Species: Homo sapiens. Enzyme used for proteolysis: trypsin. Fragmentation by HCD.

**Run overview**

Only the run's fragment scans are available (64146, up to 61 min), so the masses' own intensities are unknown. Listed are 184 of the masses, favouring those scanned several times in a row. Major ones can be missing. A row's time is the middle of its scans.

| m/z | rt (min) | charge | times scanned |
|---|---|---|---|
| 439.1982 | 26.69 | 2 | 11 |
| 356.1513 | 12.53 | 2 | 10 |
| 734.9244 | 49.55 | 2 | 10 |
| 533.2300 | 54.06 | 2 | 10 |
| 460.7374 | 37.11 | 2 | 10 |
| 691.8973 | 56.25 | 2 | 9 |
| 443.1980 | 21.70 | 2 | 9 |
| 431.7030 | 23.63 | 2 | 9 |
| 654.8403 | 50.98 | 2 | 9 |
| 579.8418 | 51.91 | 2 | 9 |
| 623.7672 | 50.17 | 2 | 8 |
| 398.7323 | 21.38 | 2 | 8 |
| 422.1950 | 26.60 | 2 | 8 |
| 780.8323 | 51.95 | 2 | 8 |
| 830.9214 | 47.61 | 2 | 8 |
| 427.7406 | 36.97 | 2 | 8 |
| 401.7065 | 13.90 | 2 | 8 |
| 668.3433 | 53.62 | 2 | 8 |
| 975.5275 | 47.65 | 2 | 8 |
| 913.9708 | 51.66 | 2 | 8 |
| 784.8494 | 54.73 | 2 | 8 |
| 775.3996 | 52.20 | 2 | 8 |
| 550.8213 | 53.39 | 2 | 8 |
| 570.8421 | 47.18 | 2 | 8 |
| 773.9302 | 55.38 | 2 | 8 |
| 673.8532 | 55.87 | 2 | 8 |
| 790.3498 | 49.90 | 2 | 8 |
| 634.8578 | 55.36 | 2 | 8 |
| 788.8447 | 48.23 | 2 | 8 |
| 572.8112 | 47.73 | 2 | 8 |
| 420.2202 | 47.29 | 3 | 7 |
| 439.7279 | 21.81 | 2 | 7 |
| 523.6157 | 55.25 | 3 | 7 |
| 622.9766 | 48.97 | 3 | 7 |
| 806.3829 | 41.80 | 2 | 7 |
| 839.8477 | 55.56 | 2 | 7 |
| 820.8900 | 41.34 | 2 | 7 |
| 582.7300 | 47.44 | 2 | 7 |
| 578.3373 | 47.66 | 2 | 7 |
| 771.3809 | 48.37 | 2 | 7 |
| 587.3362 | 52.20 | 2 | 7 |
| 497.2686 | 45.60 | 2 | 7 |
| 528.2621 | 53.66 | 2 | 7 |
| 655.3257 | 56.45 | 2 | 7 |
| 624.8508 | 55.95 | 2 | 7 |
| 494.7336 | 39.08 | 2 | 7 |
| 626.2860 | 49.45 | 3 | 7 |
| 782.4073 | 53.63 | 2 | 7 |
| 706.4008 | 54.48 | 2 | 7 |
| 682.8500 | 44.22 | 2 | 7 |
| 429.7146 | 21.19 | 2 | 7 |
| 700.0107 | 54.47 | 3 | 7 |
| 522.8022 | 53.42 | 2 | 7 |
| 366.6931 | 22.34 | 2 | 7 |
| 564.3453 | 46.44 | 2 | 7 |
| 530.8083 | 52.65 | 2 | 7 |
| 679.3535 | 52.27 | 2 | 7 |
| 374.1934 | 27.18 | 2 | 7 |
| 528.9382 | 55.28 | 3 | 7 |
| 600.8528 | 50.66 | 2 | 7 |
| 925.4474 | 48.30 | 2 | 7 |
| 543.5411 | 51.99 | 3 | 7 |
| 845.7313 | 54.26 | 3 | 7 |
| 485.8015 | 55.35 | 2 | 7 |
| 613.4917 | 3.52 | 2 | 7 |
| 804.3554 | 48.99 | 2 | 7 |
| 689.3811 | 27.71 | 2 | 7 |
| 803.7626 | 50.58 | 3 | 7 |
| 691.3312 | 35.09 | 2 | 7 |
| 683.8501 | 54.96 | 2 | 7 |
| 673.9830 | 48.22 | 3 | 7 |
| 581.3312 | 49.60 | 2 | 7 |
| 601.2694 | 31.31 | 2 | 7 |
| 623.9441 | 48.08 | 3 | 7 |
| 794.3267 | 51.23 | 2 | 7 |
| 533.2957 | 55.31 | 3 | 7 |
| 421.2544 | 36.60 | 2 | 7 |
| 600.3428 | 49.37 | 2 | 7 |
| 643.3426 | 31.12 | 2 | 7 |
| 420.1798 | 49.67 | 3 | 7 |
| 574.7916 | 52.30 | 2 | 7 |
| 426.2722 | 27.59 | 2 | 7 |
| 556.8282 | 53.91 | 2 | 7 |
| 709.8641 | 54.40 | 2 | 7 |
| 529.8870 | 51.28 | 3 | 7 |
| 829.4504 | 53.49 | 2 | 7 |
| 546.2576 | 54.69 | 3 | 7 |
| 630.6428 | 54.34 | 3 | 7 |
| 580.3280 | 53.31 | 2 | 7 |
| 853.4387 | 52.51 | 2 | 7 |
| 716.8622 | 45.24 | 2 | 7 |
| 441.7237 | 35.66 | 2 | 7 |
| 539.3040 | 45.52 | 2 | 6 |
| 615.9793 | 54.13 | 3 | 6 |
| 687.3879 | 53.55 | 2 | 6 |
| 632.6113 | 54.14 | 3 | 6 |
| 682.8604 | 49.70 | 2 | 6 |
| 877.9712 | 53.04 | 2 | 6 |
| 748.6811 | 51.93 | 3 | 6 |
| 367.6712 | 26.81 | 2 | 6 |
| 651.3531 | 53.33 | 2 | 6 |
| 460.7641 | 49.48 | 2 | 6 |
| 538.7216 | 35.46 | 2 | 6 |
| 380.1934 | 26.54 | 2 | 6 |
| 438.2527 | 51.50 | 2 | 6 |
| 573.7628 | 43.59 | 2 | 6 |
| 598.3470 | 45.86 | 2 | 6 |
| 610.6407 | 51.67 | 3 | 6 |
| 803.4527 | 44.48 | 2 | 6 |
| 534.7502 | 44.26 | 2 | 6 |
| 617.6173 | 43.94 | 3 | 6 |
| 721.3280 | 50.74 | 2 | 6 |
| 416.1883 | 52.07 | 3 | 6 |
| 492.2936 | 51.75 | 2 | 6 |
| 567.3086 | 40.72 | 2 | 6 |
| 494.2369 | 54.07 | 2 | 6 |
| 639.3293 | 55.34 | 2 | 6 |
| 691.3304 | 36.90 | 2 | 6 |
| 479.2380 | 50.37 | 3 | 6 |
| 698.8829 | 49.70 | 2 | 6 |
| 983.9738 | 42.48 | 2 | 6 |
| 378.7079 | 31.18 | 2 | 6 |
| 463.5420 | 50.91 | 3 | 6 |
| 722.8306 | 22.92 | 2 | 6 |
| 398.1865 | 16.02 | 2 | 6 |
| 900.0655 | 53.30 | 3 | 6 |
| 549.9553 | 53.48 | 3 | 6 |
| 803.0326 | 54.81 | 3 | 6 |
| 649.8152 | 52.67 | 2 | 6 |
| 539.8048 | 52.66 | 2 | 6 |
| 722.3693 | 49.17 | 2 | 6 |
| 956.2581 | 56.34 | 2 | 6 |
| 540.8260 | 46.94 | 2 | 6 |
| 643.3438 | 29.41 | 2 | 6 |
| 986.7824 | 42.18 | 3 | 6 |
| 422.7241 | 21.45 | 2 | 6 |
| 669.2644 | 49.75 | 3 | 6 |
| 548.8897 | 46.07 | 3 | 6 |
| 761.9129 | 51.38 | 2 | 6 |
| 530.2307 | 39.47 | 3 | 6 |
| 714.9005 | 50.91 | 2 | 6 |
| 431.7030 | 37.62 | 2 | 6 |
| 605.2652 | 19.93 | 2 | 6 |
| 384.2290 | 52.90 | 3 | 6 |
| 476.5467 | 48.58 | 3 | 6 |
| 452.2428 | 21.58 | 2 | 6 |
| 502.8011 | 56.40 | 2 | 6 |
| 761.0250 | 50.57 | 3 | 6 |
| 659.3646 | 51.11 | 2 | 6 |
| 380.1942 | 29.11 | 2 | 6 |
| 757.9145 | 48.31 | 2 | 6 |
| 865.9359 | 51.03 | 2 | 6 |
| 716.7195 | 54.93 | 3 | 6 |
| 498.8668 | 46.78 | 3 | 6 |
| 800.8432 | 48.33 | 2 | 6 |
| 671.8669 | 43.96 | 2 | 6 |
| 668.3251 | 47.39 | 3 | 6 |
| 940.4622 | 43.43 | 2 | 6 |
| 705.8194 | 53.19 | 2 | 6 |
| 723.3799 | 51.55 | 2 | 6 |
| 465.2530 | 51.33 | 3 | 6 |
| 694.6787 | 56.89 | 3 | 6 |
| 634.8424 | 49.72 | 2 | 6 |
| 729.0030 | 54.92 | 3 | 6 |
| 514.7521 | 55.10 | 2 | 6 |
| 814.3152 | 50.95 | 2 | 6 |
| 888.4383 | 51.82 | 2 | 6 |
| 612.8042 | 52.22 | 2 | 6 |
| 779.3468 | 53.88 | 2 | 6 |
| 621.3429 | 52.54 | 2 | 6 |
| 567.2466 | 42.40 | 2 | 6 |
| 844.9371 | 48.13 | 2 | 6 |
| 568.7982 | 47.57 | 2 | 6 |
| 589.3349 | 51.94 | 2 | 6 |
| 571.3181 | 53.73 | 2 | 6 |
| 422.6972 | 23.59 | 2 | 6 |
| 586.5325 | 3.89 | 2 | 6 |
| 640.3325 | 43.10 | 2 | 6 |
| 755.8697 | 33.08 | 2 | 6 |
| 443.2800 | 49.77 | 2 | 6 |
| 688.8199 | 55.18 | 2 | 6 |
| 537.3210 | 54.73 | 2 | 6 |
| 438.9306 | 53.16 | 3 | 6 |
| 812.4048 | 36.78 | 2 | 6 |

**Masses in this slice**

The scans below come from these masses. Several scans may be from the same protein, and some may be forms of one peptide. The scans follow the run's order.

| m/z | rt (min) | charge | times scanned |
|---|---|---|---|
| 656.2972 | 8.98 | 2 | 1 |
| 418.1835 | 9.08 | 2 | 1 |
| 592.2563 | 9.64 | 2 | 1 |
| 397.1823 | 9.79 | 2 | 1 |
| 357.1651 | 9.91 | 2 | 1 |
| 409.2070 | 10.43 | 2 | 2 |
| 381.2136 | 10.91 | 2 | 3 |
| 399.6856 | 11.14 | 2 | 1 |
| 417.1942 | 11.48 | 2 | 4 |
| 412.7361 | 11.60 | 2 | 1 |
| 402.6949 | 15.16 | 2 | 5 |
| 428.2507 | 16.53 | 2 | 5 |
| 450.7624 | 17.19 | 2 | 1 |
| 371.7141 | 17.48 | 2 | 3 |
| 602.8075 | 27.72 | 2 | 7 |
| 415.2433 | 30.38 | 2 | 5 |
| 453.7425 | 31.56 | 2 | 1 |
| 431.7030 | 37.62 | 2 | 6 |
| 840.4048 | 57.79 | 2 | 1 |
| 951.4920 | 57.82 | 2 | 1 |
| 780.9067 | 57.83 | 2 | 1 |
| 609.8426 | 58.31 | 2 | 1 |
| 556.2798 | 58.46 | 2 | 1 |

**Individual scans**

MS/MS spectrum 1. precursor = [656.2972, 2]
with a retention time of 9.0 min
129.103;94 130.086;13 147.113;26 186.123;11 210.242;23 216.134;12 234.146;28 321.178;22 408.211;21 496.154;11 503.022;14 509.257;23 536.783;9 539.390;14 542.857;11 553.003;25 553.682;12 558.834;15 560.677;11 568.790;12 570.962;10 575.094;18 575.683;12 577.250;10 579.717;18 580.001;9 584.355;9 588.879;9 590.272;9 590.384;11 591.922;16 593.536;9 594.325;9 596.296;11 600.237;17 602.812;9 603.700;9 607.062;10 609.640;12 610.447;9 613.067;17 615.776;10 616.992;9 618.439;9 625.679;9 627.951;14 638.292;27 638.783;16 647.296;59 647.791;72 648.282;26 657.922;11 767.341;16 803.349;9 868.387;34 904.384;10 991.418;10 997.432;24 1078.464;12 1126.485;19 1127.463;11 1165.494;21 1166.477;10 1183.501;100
Candidate sequences:
- KGEETEETSSSK - 90%
Peak annotations:
ion	m/z
y(1)	147.113
y(2)	234.146
y(3)	321.178
y(4)	408.211
y(5)	509.257
y(6)	638.292
y(7)	767.341
y(8)	868.387
y(9)	997.432
y(10)	1126.485
y(11)	1183.501
b(2)	186.123
b(7)	803.349
b(8)	904.384
b(9)	991.418
b(10)	1078.464
b(11)	1165.494
y(1)-H2O	129.103
y(1)-NH3	130.086
y(2)-H2O	216.134
y(11)-NH3	1166.477
precursor-H2O++	647.296
precursor-NH3++	647.791

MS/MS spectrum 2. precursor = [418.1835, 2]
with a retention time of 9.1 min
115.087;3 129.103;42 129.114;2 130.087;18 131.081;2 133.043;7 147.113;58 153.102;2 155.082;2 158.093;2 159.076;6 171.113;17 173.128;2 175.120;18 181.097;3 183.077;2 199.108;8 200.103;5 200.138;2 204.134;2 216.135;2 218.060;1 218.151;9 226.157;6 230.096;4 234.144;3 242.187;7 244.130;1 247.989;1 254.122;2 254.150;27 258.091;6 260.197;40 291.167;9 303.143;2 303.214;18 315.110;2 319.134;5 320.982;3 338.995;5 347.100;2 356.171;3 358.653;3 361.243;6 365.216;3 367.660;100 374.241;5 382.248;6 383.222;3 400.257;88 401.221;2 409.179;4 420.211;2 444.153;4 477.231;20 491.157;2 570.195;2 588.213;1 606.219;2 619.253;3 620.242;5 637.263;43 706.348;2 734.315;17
Candidate sequences:
- TPC(+57.02)GEGSK - 99%
Peak annotations:
ion	m/z
y(1)	147.113
y(2)	234.144
y(3)	291.167
y(4)	420.211
y(5)	477.231
y(6)	637.263
y(6)++	319.134
y(7)	734.315
y(7)++	367.660
b(2)	199.108
y(1)-H2O	129.103
y(1)-NH3	130.087
y(2)-H2O	216.135
y(6)-H2O	619.253
y(6)-NH3	620.242
y(7)-H2O++	358.653
b(2)-H2O	181.097
a(2)	171.113
precursor-H2O++	409.179
C(+57.02)G internal	218.060
PC(+57.02)-CO internal	230.096
PC(+57.02) internal	258.091
PC(+57.02)G internal	315.110
C(+57.02)GE internal	347.100
PC(+57.02)GE internal	444.153
PC(+57.02)GEGS internal	588.213
imm C(cam)	133.043

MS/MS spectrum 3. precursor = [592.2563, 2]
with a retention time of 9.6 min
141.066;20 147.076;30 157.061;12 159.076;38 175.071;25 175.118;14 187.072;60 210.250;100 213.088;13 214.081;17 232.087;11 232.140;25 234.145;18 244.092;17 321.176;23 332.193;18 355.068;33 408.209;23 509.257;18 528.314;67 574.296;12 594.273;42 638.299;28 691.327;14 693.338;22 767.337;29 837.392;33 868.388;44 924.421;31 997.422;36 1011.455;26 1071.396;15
Compared with scan 1, the neutral mass is about 128.08 Da lighter. The peaks in common include scan 1's y(2), y(3), y(4), y(5), y(6), y(7), y(8) and y(9).
Candidate sequences:
- GEETEETSSSK - 99%
Peak annotations:
ion	m/z
y(2)	234.145
y(3)	321.176
y(4)	408.209
y(5)	509.257
y(6)	638.299
y(7)	767.337
y(8)	868.388
y(9)	997.422
b(2)	187.072
a(2)	159.076

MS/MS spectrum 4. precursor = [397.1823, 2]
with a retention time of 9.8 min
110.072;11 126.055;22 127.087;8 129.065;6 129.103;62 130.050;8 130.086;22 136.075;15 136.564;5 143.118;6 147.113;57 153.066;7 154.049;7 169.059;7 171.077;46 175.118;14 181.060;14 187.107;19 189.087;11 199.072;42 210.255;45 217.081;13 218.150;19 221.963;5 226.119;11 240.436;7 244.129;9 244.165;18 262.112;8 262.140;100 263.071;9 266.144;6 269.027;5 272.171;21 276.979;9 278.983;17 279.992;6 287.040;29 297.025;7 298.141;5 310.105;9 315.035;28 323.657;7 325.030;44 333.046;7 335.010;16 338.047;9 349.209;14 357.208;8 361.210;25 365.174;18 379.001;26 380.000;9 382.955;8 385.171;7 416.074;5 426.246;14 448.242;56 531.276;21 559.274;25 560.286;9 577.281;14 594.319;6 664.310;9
Candidate sequences:
- ESESVDK - 99%
Peak annotations:
ion	m/z
y(1)	147.113
y(2)	262.140
y(3)	361.210
y(4)	448.242
y(5)	577.281
y(6)	664.310
b(2)	217.081
y(1)-H2O	129.103
y(1)-NH3	130.086
y(2)-H2O	244.129
y(5)-H2O	559.274
y(6)-H2O++	323.657
b(2)-H2O	199.072
a(2)	189.087

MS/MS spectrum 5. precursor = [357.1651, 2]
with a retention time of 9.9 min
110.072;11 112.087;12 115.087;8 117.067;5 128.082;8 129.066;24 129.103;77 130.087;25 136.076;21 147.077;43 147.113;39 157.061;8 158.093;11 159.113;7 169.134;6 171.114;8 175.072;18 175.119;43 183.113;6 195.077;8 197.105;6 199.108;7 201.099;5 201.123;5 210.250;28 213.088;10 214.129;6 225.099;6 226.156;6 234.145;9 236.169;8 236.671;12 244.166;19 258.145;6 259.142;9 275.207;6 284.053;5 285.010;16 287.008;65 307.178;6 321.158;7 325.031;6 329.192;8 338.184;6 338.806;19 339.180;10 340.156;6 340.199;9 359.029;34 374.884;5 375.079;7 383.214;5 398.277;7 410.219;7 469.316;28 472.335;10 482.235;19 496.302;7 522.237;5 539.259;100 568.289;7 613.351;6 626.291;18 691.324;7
Candidate sequences:
- SSGGSYR - 95%
Peak annotations:
ion	m/z
y(1)	175.119
y(2)	338.184
y(4)	482.235
y(5)	539.259
y(6)	626.291
b(2)	175.072
y(1)-NH3	158.093
y(2)-NH3	321.158
y(5)-NH3	522.237
b(2)-H2O	157.061
a(2)	147.077
imm R-NH3	112.087
imm Y	136.076

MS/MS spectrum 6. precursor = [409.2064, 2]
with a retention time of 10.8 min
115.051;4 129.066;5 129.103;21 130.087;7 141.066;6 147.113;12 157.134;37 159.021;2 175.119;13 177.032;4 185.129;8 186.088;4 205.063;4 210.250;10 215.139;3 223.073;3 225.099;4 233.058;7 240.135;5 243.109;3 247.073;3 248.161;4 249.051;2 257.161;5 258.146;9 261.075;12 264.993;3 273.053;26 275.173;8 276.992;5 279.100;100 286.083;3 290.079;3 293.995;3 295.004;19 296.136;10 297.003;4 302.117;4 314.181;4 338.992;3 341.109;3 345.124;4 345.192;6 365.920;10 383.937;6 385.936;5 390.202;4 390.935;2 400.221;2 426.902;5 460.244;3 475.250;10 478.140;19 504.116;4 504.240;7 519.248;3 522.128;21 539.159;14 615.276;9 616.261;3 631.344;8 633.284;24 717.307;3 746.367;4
Candidate sequences:
- ALENDQK - 99%
Peak annotations:
ion	m/z
y(1)	147.113
y(2)	275.173
y(3)	390.202
y(4)	504.240
y(5)	633.284
y(6)	746.367
b(2)	185.129
y(1)-H2O	129.103
y(1)-NH3	130.087
y(2)-H2O	257.161
y(2)-NH3	258.146
y(5)-H2O	615.276
y(5)-NH3	616.261
a(2)	157.134

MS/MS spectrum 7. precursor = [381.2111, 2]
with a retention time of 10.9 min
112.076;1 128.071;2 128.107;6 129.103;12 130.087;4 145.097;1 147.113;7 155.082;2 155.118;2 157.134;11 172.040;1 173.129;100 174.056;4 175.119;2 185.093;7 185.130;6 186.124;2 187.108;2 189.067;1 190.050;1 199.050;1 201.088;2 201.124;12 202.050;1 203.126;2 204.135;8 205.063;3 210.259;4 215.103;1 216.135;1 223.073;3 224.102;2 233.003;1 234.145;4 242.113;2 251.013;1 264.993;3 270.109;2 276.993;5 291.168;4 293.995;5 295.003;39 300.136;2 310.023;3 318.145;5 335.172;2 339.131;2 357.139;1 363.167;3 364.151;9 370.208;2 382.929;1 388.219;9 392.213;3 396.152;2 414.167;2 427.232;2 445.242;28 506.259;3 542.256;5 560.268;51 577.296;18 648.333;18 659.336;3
Candidate sequences:
- LAANTGSK - 99%
Peak annotations:
ion	m/z
y(1)	147.113
y(2)	234.145
y(3)	291.168
y(4)	392.213
y(5)	506.259
y(6)	577.296
y(7)	648.333
b(2)	185.130
b(4)	370.208
y(1)-H2O	129.103
y(1)-NH3	130.087
y(2)-H2O	216.135
y(6)-NH3	560.268
a(2)	157.134

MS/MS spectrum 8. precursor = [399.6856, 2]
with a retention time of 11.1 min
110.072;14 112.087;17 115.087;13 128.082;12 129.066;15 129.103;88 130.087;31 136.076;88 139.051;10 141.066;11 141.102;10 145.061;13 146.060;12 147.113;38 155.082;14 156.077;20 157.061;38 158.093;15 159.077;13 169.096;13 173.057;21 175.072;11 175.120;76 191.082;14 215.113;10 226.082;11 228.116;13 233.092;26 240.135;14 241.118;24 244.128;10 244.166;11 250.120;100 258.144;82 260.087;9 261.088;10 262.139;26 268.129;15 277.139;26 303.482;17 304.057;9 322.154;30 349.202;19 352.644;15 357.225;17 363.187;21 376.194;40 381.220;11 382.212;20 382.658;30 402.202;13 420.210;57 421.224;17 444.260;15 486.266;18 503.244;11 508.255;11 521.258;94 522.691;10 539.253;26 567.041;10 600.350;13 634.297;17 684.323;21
Candidate sequences:
- NYTGTDK - 99%
Peak annotations:
ion	m/z
y(1)	147.113
y(2)	262.139
y(3)	363.187
y(4)	420.210
y(5)	521.258
y(6)	684.323
y(1)-H2O	129.103
y(1)-NH3	130.087
y(2)-H2O	244.128
y(4)-H2O	402.202
y(5)-H2O	503.244
b(2)-NH3	261.088
a(2)	250.120
imm Y	136.076

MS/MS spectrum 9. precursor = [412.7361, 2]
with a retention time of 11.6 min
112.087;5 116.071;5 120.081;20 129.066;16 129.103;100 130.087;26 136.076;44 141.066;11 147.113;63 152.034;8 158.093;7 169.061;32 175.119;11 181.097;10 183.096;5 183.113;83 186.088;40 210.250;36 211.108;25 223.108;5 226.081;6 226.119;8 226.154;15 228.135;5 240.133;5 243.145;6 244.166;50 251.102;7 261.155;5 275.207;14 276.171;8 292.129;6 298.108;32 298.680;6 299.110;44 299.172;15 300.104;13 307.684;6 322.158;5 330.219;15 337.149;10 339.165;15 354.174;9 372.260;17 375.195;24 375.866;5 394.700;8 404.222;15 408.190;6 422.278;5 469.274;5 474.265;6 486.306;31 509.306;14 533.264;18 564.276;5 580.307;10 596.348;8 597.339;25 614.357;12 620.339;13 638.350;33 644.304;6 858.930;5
Candidate sequences:
- (-17.03)-QVQNKPK - 98%
Peak annotations:
ion	m/z
y(1)	147.113
y(2)	244.166
y(3)	372.260
y(4)	486.306
y(5)	614.357
y(5)++	307.684
b(2)	211.108
b(3)	339.165
y(1)-H2O	129.103
y(1)-NH3	130.087
y(2)-H2O	226.154
y(4)-NH3	469.274
y(5)-NH3	597.339
y(5)-NH3++	299.172
b(5)-NH3	564.276
a(2)	183.113
precursor-NH3++	404.222

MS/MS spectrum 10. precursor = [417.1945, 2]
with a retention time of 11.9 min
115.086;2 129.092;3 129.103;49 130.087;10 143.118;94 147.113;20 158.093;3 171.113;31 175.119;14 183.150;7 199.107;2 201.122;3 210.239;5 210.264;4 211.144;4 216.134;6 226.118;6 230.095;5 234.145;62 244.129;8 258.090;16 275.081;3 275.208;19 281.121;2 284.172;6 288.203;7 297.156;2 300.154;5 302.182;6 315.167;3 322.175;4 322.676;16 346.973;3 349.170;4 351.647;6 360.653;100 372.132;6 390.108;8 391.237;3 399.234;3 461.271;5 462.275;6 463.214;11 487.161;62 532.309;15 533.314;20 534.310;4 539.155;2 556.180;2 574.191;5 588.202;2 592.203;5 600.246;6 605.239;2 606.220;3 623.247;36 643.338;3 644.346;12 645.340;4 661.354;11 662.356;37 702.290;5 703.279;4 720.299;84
Candidate sequences:
- IPC(+57.02)NDSK - 99%
Peak annotations:
ion	m/z
y(1)	147.113
y(2)	234.145
y(3)	349.170
y(4)	463.214
y(5)	623.247
y(6)	720.299
y(6)++	360.653
b(2)	211.144
b(5)	600.246
y(1)-H2O	129.103
y(1)-NH3	130.087
y(2)-H2O	216.134
y(5)-H2O	605.239
y(5)-NH3	606.220
y(6)-H2O	702.290
y(6)-NH3	703.279
y(6)-H2O++	351.647
a(2)	183.150
PC(+57.02)-CO internal	230.095
PC(+57.02) internal	258.090
C(+57.02)N internal	275.081
PC(+57.02)N internal	372.132
C(+57.02)ND internal	390.108
PC(+57.02)ND internal	487.161
PC(+57.02)NDS internal	574.191
Probably co-isolated: GLEAADKK [z=2] - b(2) 171.113, y(2) 275.208, b(3) 300.154, y(4) 461.271, y(5) 532.309, y(6) 661.354

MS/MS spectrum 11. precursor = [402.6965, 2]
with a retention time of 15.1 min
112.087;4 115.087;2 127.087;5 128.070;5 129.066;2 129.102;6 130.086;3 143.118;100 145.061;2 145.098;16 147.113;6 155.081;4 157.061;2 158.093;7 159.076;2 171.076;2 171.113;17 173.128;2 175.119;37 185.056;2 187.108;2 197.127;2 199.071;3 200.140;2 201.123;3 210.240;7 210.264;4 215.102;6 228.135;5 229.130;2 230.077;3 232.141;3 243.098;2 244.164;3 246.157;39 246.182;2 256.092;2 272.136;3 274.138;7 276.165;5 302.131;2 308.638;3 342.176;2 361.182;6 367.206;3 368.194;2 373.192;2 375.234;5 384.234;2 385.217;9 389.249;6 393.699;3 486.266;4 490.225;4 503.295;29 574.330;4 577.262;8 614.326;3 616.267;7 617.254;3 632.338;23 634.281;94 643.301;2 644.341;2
Candidate sequences:
- GIGSEDAR - 99%
Peak annotations:
ion	m/z
y(1)	175.119
y(2)	246.157
y(3)	361.182
y(4)	490.225
y(5)	577.262
y(6)	634.281
b(2)	171.113
b(3)	228.135
y(1)-NH3	158.093
y(2)-NH3	229.130
y(6)-H2O	616.267
y(6)-NH3	617.254
y(6)-H2O++	308.638
a(2)	143.118
a(3)	200.140
GS internal	145.061
imm R-NH3	112.087

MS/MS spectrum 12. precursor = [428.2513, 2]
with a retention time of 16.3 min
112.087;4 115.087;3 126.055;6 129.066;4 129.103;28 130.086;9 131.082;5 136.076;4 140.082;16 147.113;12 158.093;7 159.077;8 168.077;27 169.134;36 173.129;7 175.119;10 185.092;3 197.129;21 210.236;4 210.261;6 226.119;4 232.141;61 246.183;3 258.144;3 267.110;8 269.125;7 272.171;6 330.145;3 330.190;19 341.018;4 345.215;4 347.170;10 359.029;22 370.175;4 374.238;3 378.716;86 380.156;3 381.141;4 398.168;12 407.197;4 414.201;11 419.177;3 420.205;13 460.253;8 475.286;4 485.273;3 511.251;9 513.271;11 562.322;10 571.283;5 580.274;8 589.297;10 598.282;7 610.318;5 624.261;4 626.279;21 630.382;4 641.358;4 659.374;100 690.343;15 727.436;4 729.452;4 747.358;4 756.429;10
Candidate sequences:
- VPPSTQVK - 99%
Peak annotations:
ion	m/z
y(1)	147.113
y(2)	246.183
y(3)	374.238
y(4)	475.286
y(5)	562.322
y(6)	659.374
y(6)++	330.190
y(7)	756.429
y(7)++	378.716
b(2)	197.129
b(6)	610.318
y(1)-H2O	129.103
y(1)-NH3	130.086
y(6)-H2O	641.358
a(2)	169.134
PS internal	185.092
PSTQ internal	414.201
PPSTQ internal	511.251
PSTQV internal	513.271

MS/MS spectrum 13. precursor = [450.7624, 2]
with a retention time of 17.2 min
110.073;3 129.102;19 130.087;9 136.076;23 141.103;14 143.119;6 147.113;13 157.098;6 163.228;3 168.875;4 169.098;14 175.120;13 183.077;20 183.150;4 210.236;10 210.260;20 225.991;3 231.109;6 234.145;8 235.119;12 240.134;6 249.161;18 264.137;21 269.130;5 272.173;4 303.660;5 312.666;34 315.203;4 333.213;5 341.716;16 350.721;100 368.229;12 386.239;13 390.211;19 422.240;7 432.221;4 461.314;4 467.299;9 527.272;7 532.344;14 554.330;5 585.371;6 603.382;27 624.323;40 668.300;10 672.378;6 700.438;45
Candidate sequences:
- (+42.01)-SAPAAKVSK - 99%
Peak annotations:
ion	m/z
y(1)	147.113
y(2)	234.145
y(3)	333.213
y(4)	461.314
y(5)	532.344
y(6)	603.382
y(7)	700.438
y(7)++	350.721
y(8)++	386.239
y(1)-H2O	129.102
y(1)-NH3	130.087
y(3)-H2O	315.203
y(6)-H2O	585.371
y(7)-H2O++	341.716
b(2)-H2O	183.077
AP-CO internal	141.103
AP internal	169.098
APA internal	240.134
PAAK internal	368.229
PAAKV internal	467.299
PAAKVS internal	554.330

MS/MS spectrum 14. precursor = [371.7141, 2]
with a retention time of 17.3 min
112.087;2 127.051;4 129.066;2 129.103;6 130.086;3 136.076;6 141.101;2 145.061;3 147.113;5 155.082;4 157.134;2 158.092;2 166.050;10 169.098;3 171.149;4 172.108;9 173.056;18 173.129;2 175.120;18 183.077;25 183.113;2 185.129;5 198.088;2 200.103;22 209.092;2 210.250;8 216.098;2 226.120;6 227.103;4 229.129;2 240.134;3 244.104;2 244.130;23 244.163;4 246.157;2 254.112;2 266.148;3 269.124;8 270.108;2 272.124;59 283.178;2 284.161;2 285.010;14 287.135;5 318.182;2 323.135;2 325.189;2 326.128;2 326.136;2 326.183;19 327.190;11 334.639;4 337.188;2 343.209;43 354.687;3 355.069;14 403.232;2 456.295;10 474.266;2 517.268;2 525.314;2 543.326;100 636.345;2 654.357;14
Candidate sequences:
- AQSIPAR - 98%
Peak annotations:
ion	m/z
y(1)	175.120
y(2)	246.157
y(3)	343.209
y(4)	456.295
y(5)	543.326
b(2)	200.103
b(3)	287.135
y(1)-NH3	158.092
y(2)-NH3	229.129
y(3)-NH3	326.183
y(5)-H2O	525.314
y(6)-NH3	654.357
y(6)-H2O++	327.190
b(2)-NH3	183.077
b(3)-H2O	269.124
b(3)-NH3	270.108
a(2)	172.108
PA-CO internal	141.101
PA internal	169.098
QS-H2O internal	198.088
QS internal	216.098
imm R-NH3	112.087

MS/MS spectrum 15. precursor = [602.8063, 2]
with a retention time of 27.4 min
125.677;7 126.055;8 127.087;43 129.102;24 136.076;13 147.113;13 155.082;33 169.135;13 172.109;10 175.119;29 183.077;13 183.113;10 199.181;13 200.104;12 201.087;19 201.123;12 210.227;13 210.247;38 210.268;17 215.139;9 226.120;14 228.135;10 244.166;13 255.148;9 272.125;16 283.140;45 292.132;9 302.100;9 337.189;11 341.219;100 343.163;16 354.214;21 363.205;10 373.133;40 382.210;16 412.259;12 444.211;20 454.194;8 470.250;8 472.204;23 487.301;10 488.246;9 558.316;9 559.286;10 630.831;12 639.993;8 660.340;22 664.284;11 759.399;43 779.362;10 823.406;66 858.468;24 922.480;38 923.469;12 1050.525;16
Candidate sequences:
- GPQVYTM(+15.99)APPK - 99%
Peak annotations:
ion	m/z
y(1)	147.113
y(2)	244.166
y(3)	341.219
y(4)	412.259
y(5)	559.286
y(6)	660.340
y(7)	823.406
y(8)	922.480
y(9)	1050.525
b(2)	155.082
b(3)	283.140
b(4)	382.210
y(1)-H2O	129.102
a(2)	127.087
a(3)	255.148
a(4)	354.214
PQ internal	226.120
QV internal	228.135
imm Y	136.076

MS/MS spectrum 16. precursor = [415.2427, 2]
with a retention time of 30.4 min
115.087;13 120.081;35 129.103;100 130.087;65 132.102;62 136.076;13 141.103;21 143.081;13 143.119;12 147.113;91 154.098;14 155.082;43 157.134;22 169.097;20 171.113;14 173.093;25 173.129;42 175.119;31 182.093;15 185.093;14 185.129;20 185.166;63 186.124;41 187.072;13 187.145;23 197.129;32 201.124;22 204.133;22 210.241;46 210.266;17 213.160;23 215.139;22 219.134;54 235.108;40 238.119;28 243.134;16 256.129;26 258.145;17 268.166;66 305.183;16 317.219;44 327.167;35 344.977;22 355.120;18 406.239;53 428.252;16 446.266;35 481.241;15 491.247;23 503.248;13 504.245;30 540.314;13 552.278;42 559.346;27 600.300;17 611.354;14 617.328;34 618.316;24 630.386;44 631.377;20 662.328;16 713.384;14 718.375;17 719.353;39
Candidate sequences:
- QAALEGIK - 99%
Peak annotations:
ion	m/z
y(1)	147.113
y(3)	317.219
y(4)	446.266
y(5)	559.346
y(6)	630.386
y(1)-H2O	129.103
y(1)-NH3	130.087
y(4)-H2O	428.252
b(2)-H2O	182.093
b(6)-H2O	552.278
precursor-H2O++	406.239

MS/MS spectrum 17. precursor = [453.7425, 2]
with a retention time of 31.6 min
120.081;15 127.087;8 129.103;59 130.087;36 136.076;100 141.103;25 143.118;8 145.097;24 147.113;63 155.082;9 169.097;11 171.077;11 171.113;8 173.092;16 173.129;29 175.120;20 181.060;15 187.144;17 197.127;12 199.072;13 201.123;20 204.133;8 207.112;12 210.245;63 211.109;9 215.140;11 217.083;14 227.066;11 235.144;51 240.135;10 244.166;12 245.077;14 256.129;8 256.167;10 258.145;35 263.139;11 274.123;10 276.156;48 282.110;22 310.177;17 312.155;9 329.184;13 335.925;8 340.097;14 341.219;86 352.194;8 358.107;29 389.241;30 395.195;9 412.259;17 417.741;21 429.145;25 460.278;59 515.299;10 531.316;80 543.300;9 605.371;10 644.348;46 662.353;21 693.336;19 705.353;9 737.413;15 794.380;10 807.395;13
Relative to scan 15, the neutral mass is about 298.13 Da lighter. Recurring here: scan 15's y(1), y(2), y(3) and y(4).
Candidate sequences:
- VYTMAPPK - 99%
Peak annotations:
ion	m/z
y(1)	147.113
y(2)	244.166
y(3)	341.219
y(4)	412.259
y(5)	543.300
y(6)	644.348
y(7)	807.395
b(2)	263.139
y(1)-H2O	129.103
y(1)-NH3	130.087
y(7)-H2O++	395.195
a(2)	235.144
imm Y	136.076

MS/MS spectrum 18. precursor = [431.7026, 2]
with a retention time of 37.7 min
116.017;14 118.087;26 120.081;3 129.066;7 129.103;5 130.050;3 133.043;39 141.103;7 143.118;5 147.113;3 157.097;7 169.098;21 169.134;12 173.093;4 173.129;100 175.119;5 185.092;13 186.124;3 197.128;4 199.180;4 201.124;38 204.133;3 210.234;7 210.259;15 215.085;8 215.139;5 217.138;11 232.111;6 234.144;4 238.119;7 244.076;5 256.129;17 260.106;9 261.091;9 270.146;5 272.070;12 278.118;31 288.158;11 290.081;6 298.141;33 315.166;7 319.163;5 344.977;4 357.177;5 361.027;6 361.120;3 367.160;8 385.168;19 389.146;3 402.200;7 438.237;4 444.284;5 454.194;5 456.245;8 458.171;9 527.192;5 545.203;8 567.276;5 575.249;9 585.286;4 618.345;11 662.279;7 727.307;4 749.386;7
Candidate sequences:
- SLSPAEC(+57.02)V - 99%
Peak annotations:
ion	m/z
y(1)	118.087
y(2)	278.118
y(5)	575.249
y(6)	662.279
b(2)	201.124
b(3)	288.158
b(5)	456.245
b(6)	585.286
y(2)-H2O	260.106
y(3)-H2O	389.146
b(3)-H2O	270.146
b(5)-H2O	438.237
b(6)-H2O	567.276
b(7)-H2O	727.307
a(2)	173.129
SPA-H2O internal	238.119
SPA internal	256.129
PAE internal	298.141
AEC(+57.02) internal	361.120
PAEC(+57.02) internal	458.171
imm C(cam)	133.043

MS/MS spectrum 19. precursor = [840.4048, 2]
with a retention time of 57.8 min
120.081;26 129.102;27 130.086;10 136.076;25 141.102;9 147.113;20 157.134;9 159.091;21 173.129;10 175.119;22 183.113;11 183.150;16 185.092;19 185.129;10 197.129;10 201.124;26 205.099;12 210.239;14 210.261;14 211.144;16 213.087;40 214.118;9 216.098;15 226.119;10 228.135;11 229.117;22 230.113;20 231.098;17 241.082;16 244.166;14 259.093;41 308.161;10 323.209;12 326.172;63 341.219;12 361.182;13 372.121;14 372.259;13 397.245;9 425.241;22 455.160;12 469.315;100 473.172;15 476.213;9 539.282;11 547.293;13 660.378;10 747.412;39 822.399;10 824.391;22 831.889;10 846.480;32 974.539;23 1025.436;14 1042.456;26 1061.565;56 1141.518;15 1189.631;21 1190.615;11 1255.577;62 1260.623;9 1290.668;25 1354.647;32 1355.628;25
Candidate sequences:
- DPIVNVW(+31.99)YSVNGER - 90%
Peak annotations:
ion	m/z
y(1)	175.119
y(3)	361.182
y(7)	824.391
y(8)	1042.456
y(9)	1141.518
y(10)	1255.577
y(11)	1354.647
b(2)	213.087
b(3)	326.172
b(4)	425.241
b(5)	539.282
y(8)-NH3	1025.436
b(3)-H2O	308.161
a(2)	185.092
a(4)	397.245
precursor-NH3++	831.889
imm Y	136.076
imm W	159.091

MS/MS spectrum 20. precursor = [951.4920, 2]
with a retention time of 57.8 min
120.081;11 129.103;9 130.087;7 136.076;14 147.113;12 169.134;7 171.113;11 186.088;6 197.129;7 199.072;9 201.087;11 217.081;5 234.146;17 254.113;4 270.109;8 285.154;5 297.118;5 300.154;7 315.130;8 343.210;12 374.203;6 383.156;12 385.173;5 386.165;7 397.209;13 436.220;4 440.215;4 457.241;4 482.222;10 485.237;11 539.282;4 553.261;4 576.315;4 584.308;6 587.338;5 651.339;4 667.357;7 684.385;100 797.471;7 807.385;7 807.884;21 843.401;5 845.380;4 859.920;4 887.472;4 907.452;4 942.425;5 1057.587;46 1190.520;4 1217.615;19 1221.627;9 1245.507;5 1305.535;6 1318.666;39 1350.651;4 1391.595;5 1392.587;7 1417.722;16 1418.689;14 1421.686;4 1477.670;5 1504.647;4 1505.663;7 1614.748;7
Candidate sequences:
- VAEGQVTC(+57.02)PYLPPFPAR - 90%
Peak annotations:
ion	m/z
y(3)	343.210
y(5)	587.338
y(6)	684.385
y(7)	797.471
y(9)	1057.587
y(10)	1217.615
y(11)	1318.666
y(12)	1417.722
b(2)	171.113
b(3)	300.154
b(5)	485.237
b(6)	584.308
b(8)	845.380
y(6)-NH3	667.357
a(5)	457.241
GQ internal	186.088
AE internal	201.087
GQV internal	285.154
EGQ-H2O internal	297.118
EGQ internal	315.130
AEGQ internal	386.165
imm F	120.081
imm Y	136.076

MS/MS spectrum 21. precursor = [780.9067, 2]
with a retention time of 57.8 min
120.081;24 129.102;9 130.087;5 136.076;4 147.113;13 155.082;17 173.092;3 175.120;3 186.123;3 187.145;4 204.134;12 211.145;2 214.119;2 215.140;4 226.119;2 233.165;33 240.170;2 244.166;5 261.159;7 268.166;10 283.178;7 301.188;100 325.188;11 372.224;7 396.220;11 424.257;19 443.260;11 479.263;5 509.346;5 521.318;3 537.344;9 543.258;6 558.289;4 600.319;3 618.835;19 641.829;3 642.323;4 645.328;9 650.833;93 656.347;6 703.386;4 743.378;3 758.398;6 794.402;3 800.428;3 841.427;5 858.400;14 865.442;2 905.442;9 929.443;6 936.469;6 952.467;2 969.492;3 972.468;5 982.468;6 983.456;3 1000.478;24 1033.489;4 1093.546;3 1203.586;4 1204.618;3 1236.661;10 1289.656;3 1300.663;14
Candidate sequences:
- FIPGLQM(+15.99)LSDAAPGK - 99%
Peak annotations:
ion	m/z
y(1)	147.113
y(2)	204.134
y(3)	301.188
y(4)	372.224
y(5)	443.260
y(6)	558.289
y(7)	645.328
y(8)	758.398
y(9)	905.442
y(10)	1033.489
y(13)	1300.663
y(13)++	650.833
b(2)	261.159
y(1)-H2O	129.102
y(1)-NH3	130.087
y(2)-H2O	186.123
y(3)-H2O	283.178
y(13)-CH4SO	1236.661
y(13)-CH4SO++	618.835
y(13)-H2O++	641.829
y(13)-NH3++	642.323
a(2)	233.165
PG internal	155.082
IP internal	211.145
APG internal	226.119
IPG internal	268.166
PGLQM(+15.99) internal	543.258
PGLQM(+15.99)L internal	656.347
imm F	120.081

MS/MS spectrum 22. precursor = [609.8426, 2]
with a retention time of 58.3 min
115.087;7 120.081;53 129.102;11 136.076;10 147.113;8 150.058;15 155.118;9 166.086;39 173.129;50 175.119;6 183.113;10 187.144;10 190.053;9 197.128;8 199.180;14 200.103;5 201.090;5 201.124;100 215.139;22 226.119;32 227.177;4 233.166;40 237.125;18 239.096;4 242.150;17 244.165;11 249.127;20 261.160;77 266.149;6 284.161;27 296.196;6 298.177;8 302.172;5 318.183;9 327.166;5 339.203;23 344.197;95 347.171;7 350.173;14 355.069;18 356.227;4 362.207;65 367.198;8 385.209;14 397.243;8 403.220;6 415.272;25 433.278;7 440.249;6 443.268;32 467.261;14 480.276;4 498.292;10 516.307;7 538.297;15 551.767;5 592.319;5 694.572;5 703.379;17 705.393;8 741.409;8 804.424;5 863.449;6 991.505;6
Candidate sequences:
- ISTITPQIQAF - 99%
Peak annotations:
ion	m/z
y(1)	166.086
y(2)	237.125
y(6)	703.379
y(7)	804.424
b(2)	201.124
b(3)	302.172
b(5)	516.307
b(7)	741.409
y(3)-H2O	347.171
b(2)-H2O	183.113
b(3)-H2O	284.161
b(4)-H2O	397.243
b(5)-H2O	498.292
a(2)	173.129
TPQ internal	327.166
PQI internal	339.203
STIT internal	403.220
ITPQ internal	440.249
PQIQ internal	467.261
PQIQA internal	538.297
imm F	120.081

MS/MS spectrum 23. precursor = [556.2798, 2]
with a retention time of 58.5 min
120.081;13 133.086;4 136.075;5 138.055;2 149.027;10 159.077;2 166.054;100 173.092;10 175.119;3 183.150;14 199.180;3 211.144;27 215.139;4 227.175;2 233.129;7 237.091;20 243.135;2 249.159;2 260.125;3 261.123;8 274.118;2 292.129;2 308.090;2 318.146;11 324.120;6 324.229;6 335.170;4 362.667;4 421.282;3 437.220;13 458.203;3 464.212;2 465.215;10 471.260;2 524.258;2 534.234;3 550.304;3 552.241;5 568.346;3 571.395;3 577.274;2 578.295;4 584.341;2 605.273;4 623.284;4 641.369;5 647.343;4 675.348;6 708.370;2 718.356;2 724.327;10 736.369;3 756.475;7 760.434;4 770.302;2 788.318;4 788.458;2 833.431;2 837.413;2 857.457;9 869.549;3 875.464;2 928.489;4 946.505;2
Candidate sequences:
- LPLPYGFSAM(+15.99) - 99%
Peak annotations:
ion	m/z
y(1)	166.054
y(2)	237.091
y(3)	324.120
y(7)	788.318
b(2)	211.144
b(3)	324.229
b(4)	421.282
b(5)	584.341
b(6)	641.369
b(8)	875.464
b(9)	946.505
y(2)-CH4SO	173.092
y(3)-CH4SO	260.125
y(5)-CH4SO	464.212
y(7)-CH4SO	724.327
y(8)-CH4SO	837.413
b(8)-H2O	857.457
b(9)-H2O	928.489
a(2)	183.150
SA internal	159.077
PY-CO internal	233.129
PY internal	261.123
GFS-H2O internal	274.118
GFS internal	292.129
PYG internal	318.146
PYGF internal	465.215
PLPY internal	471.260
PYGFSA internal	623.284
PLPYGF internal	675.348
imm F	120.081
imm Y	136.075

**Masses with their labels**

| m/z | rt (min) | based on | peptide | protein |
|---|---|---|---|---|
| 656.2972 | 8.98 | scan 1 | KGEETEETSSSK | CFDP1 |
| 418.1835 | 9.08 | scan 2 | TPC(+57.02)GEGSK | RPS20 |
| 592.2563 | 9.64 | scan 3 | GEETEETSSSK | CFDP1 |
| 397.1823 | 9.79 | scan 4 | ESESVDK | HNRNPD |
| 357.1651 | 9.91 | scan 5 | SSGGSYR | CIRBP |
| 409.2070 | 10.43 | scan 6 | ALENDQK | EXOSC9 |
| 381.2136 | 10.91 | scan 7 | LAANTGSK | TFB1M |
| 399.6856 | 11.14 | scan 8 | NYTGTDK | PPP4R2 |
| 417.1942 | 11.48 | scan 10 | IPC(+57.02)NDSK | EIF3I |
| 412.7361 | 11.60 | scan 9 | (-17.03)-QVQNKPK | CDC27 |
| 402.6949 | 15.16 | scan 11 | GIGSEDAR | CFDP1 |
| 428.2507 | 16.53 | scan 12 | VPPSTQVK | CFDP1 |
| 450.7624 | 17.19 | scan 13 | (+42.01)-SAPAAKVSK | SET |
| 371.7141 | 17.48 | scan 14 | AQSIPAR | CFDP1 |
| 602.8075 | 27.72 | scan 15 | GPQVYTM(+15.99)APPK | - |
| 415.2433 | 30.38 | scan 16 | QAALEGIK | IFRD1 |
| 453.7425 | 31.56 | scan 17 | VYTMAPPK | - |
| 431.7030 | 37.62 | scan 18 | SLSPAEC(+57.02)V | - |
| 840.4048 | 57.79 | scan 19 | DPIVNVW(+31.99)YSVNGER | EIF3I |
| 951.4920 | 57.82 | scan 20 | VAEGQVTC(+57.02)PYLPPFPAR | MRPL38 |
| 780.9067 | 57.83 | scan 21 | FIPGLQM(+15.99)LSDAAPGK | TFB1M |
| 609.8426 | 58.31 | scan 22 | ISTITPQIQAF | CDC27 |
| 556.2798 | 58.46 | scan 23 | LPLPYGFSAM(+15.99) | PPM1G |

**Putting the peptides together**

- Scans 1, 3, 11, 12 and 14: 5 peptides of Craniofacial development protein 1 (CFDP1, Q9UEE9). These scans cover residues 55-61, 99-106 and 127-146 of its 299 residues.
- Scans 7 and 21: 2 peptides of Dimethyladenosine transferase 1, mitochondrial (TFB1M, Q8WVM0). These scans cover residues 90-104 and 184-191 of its 346 residues.
- Scans 9 and 22: 2 peptides of Cell division cycle protein 27 homolog (CDC27, P30260). These scans cover residues 257-263 and 442-452 of its 824 residues.
- Scans 10 and 19: 2 peptides of Eukaryotic translation initiation factor 3 subunit I (EIF3I, Q13347). These scans cover residues 31-44 and 142-148 of its 325 residues.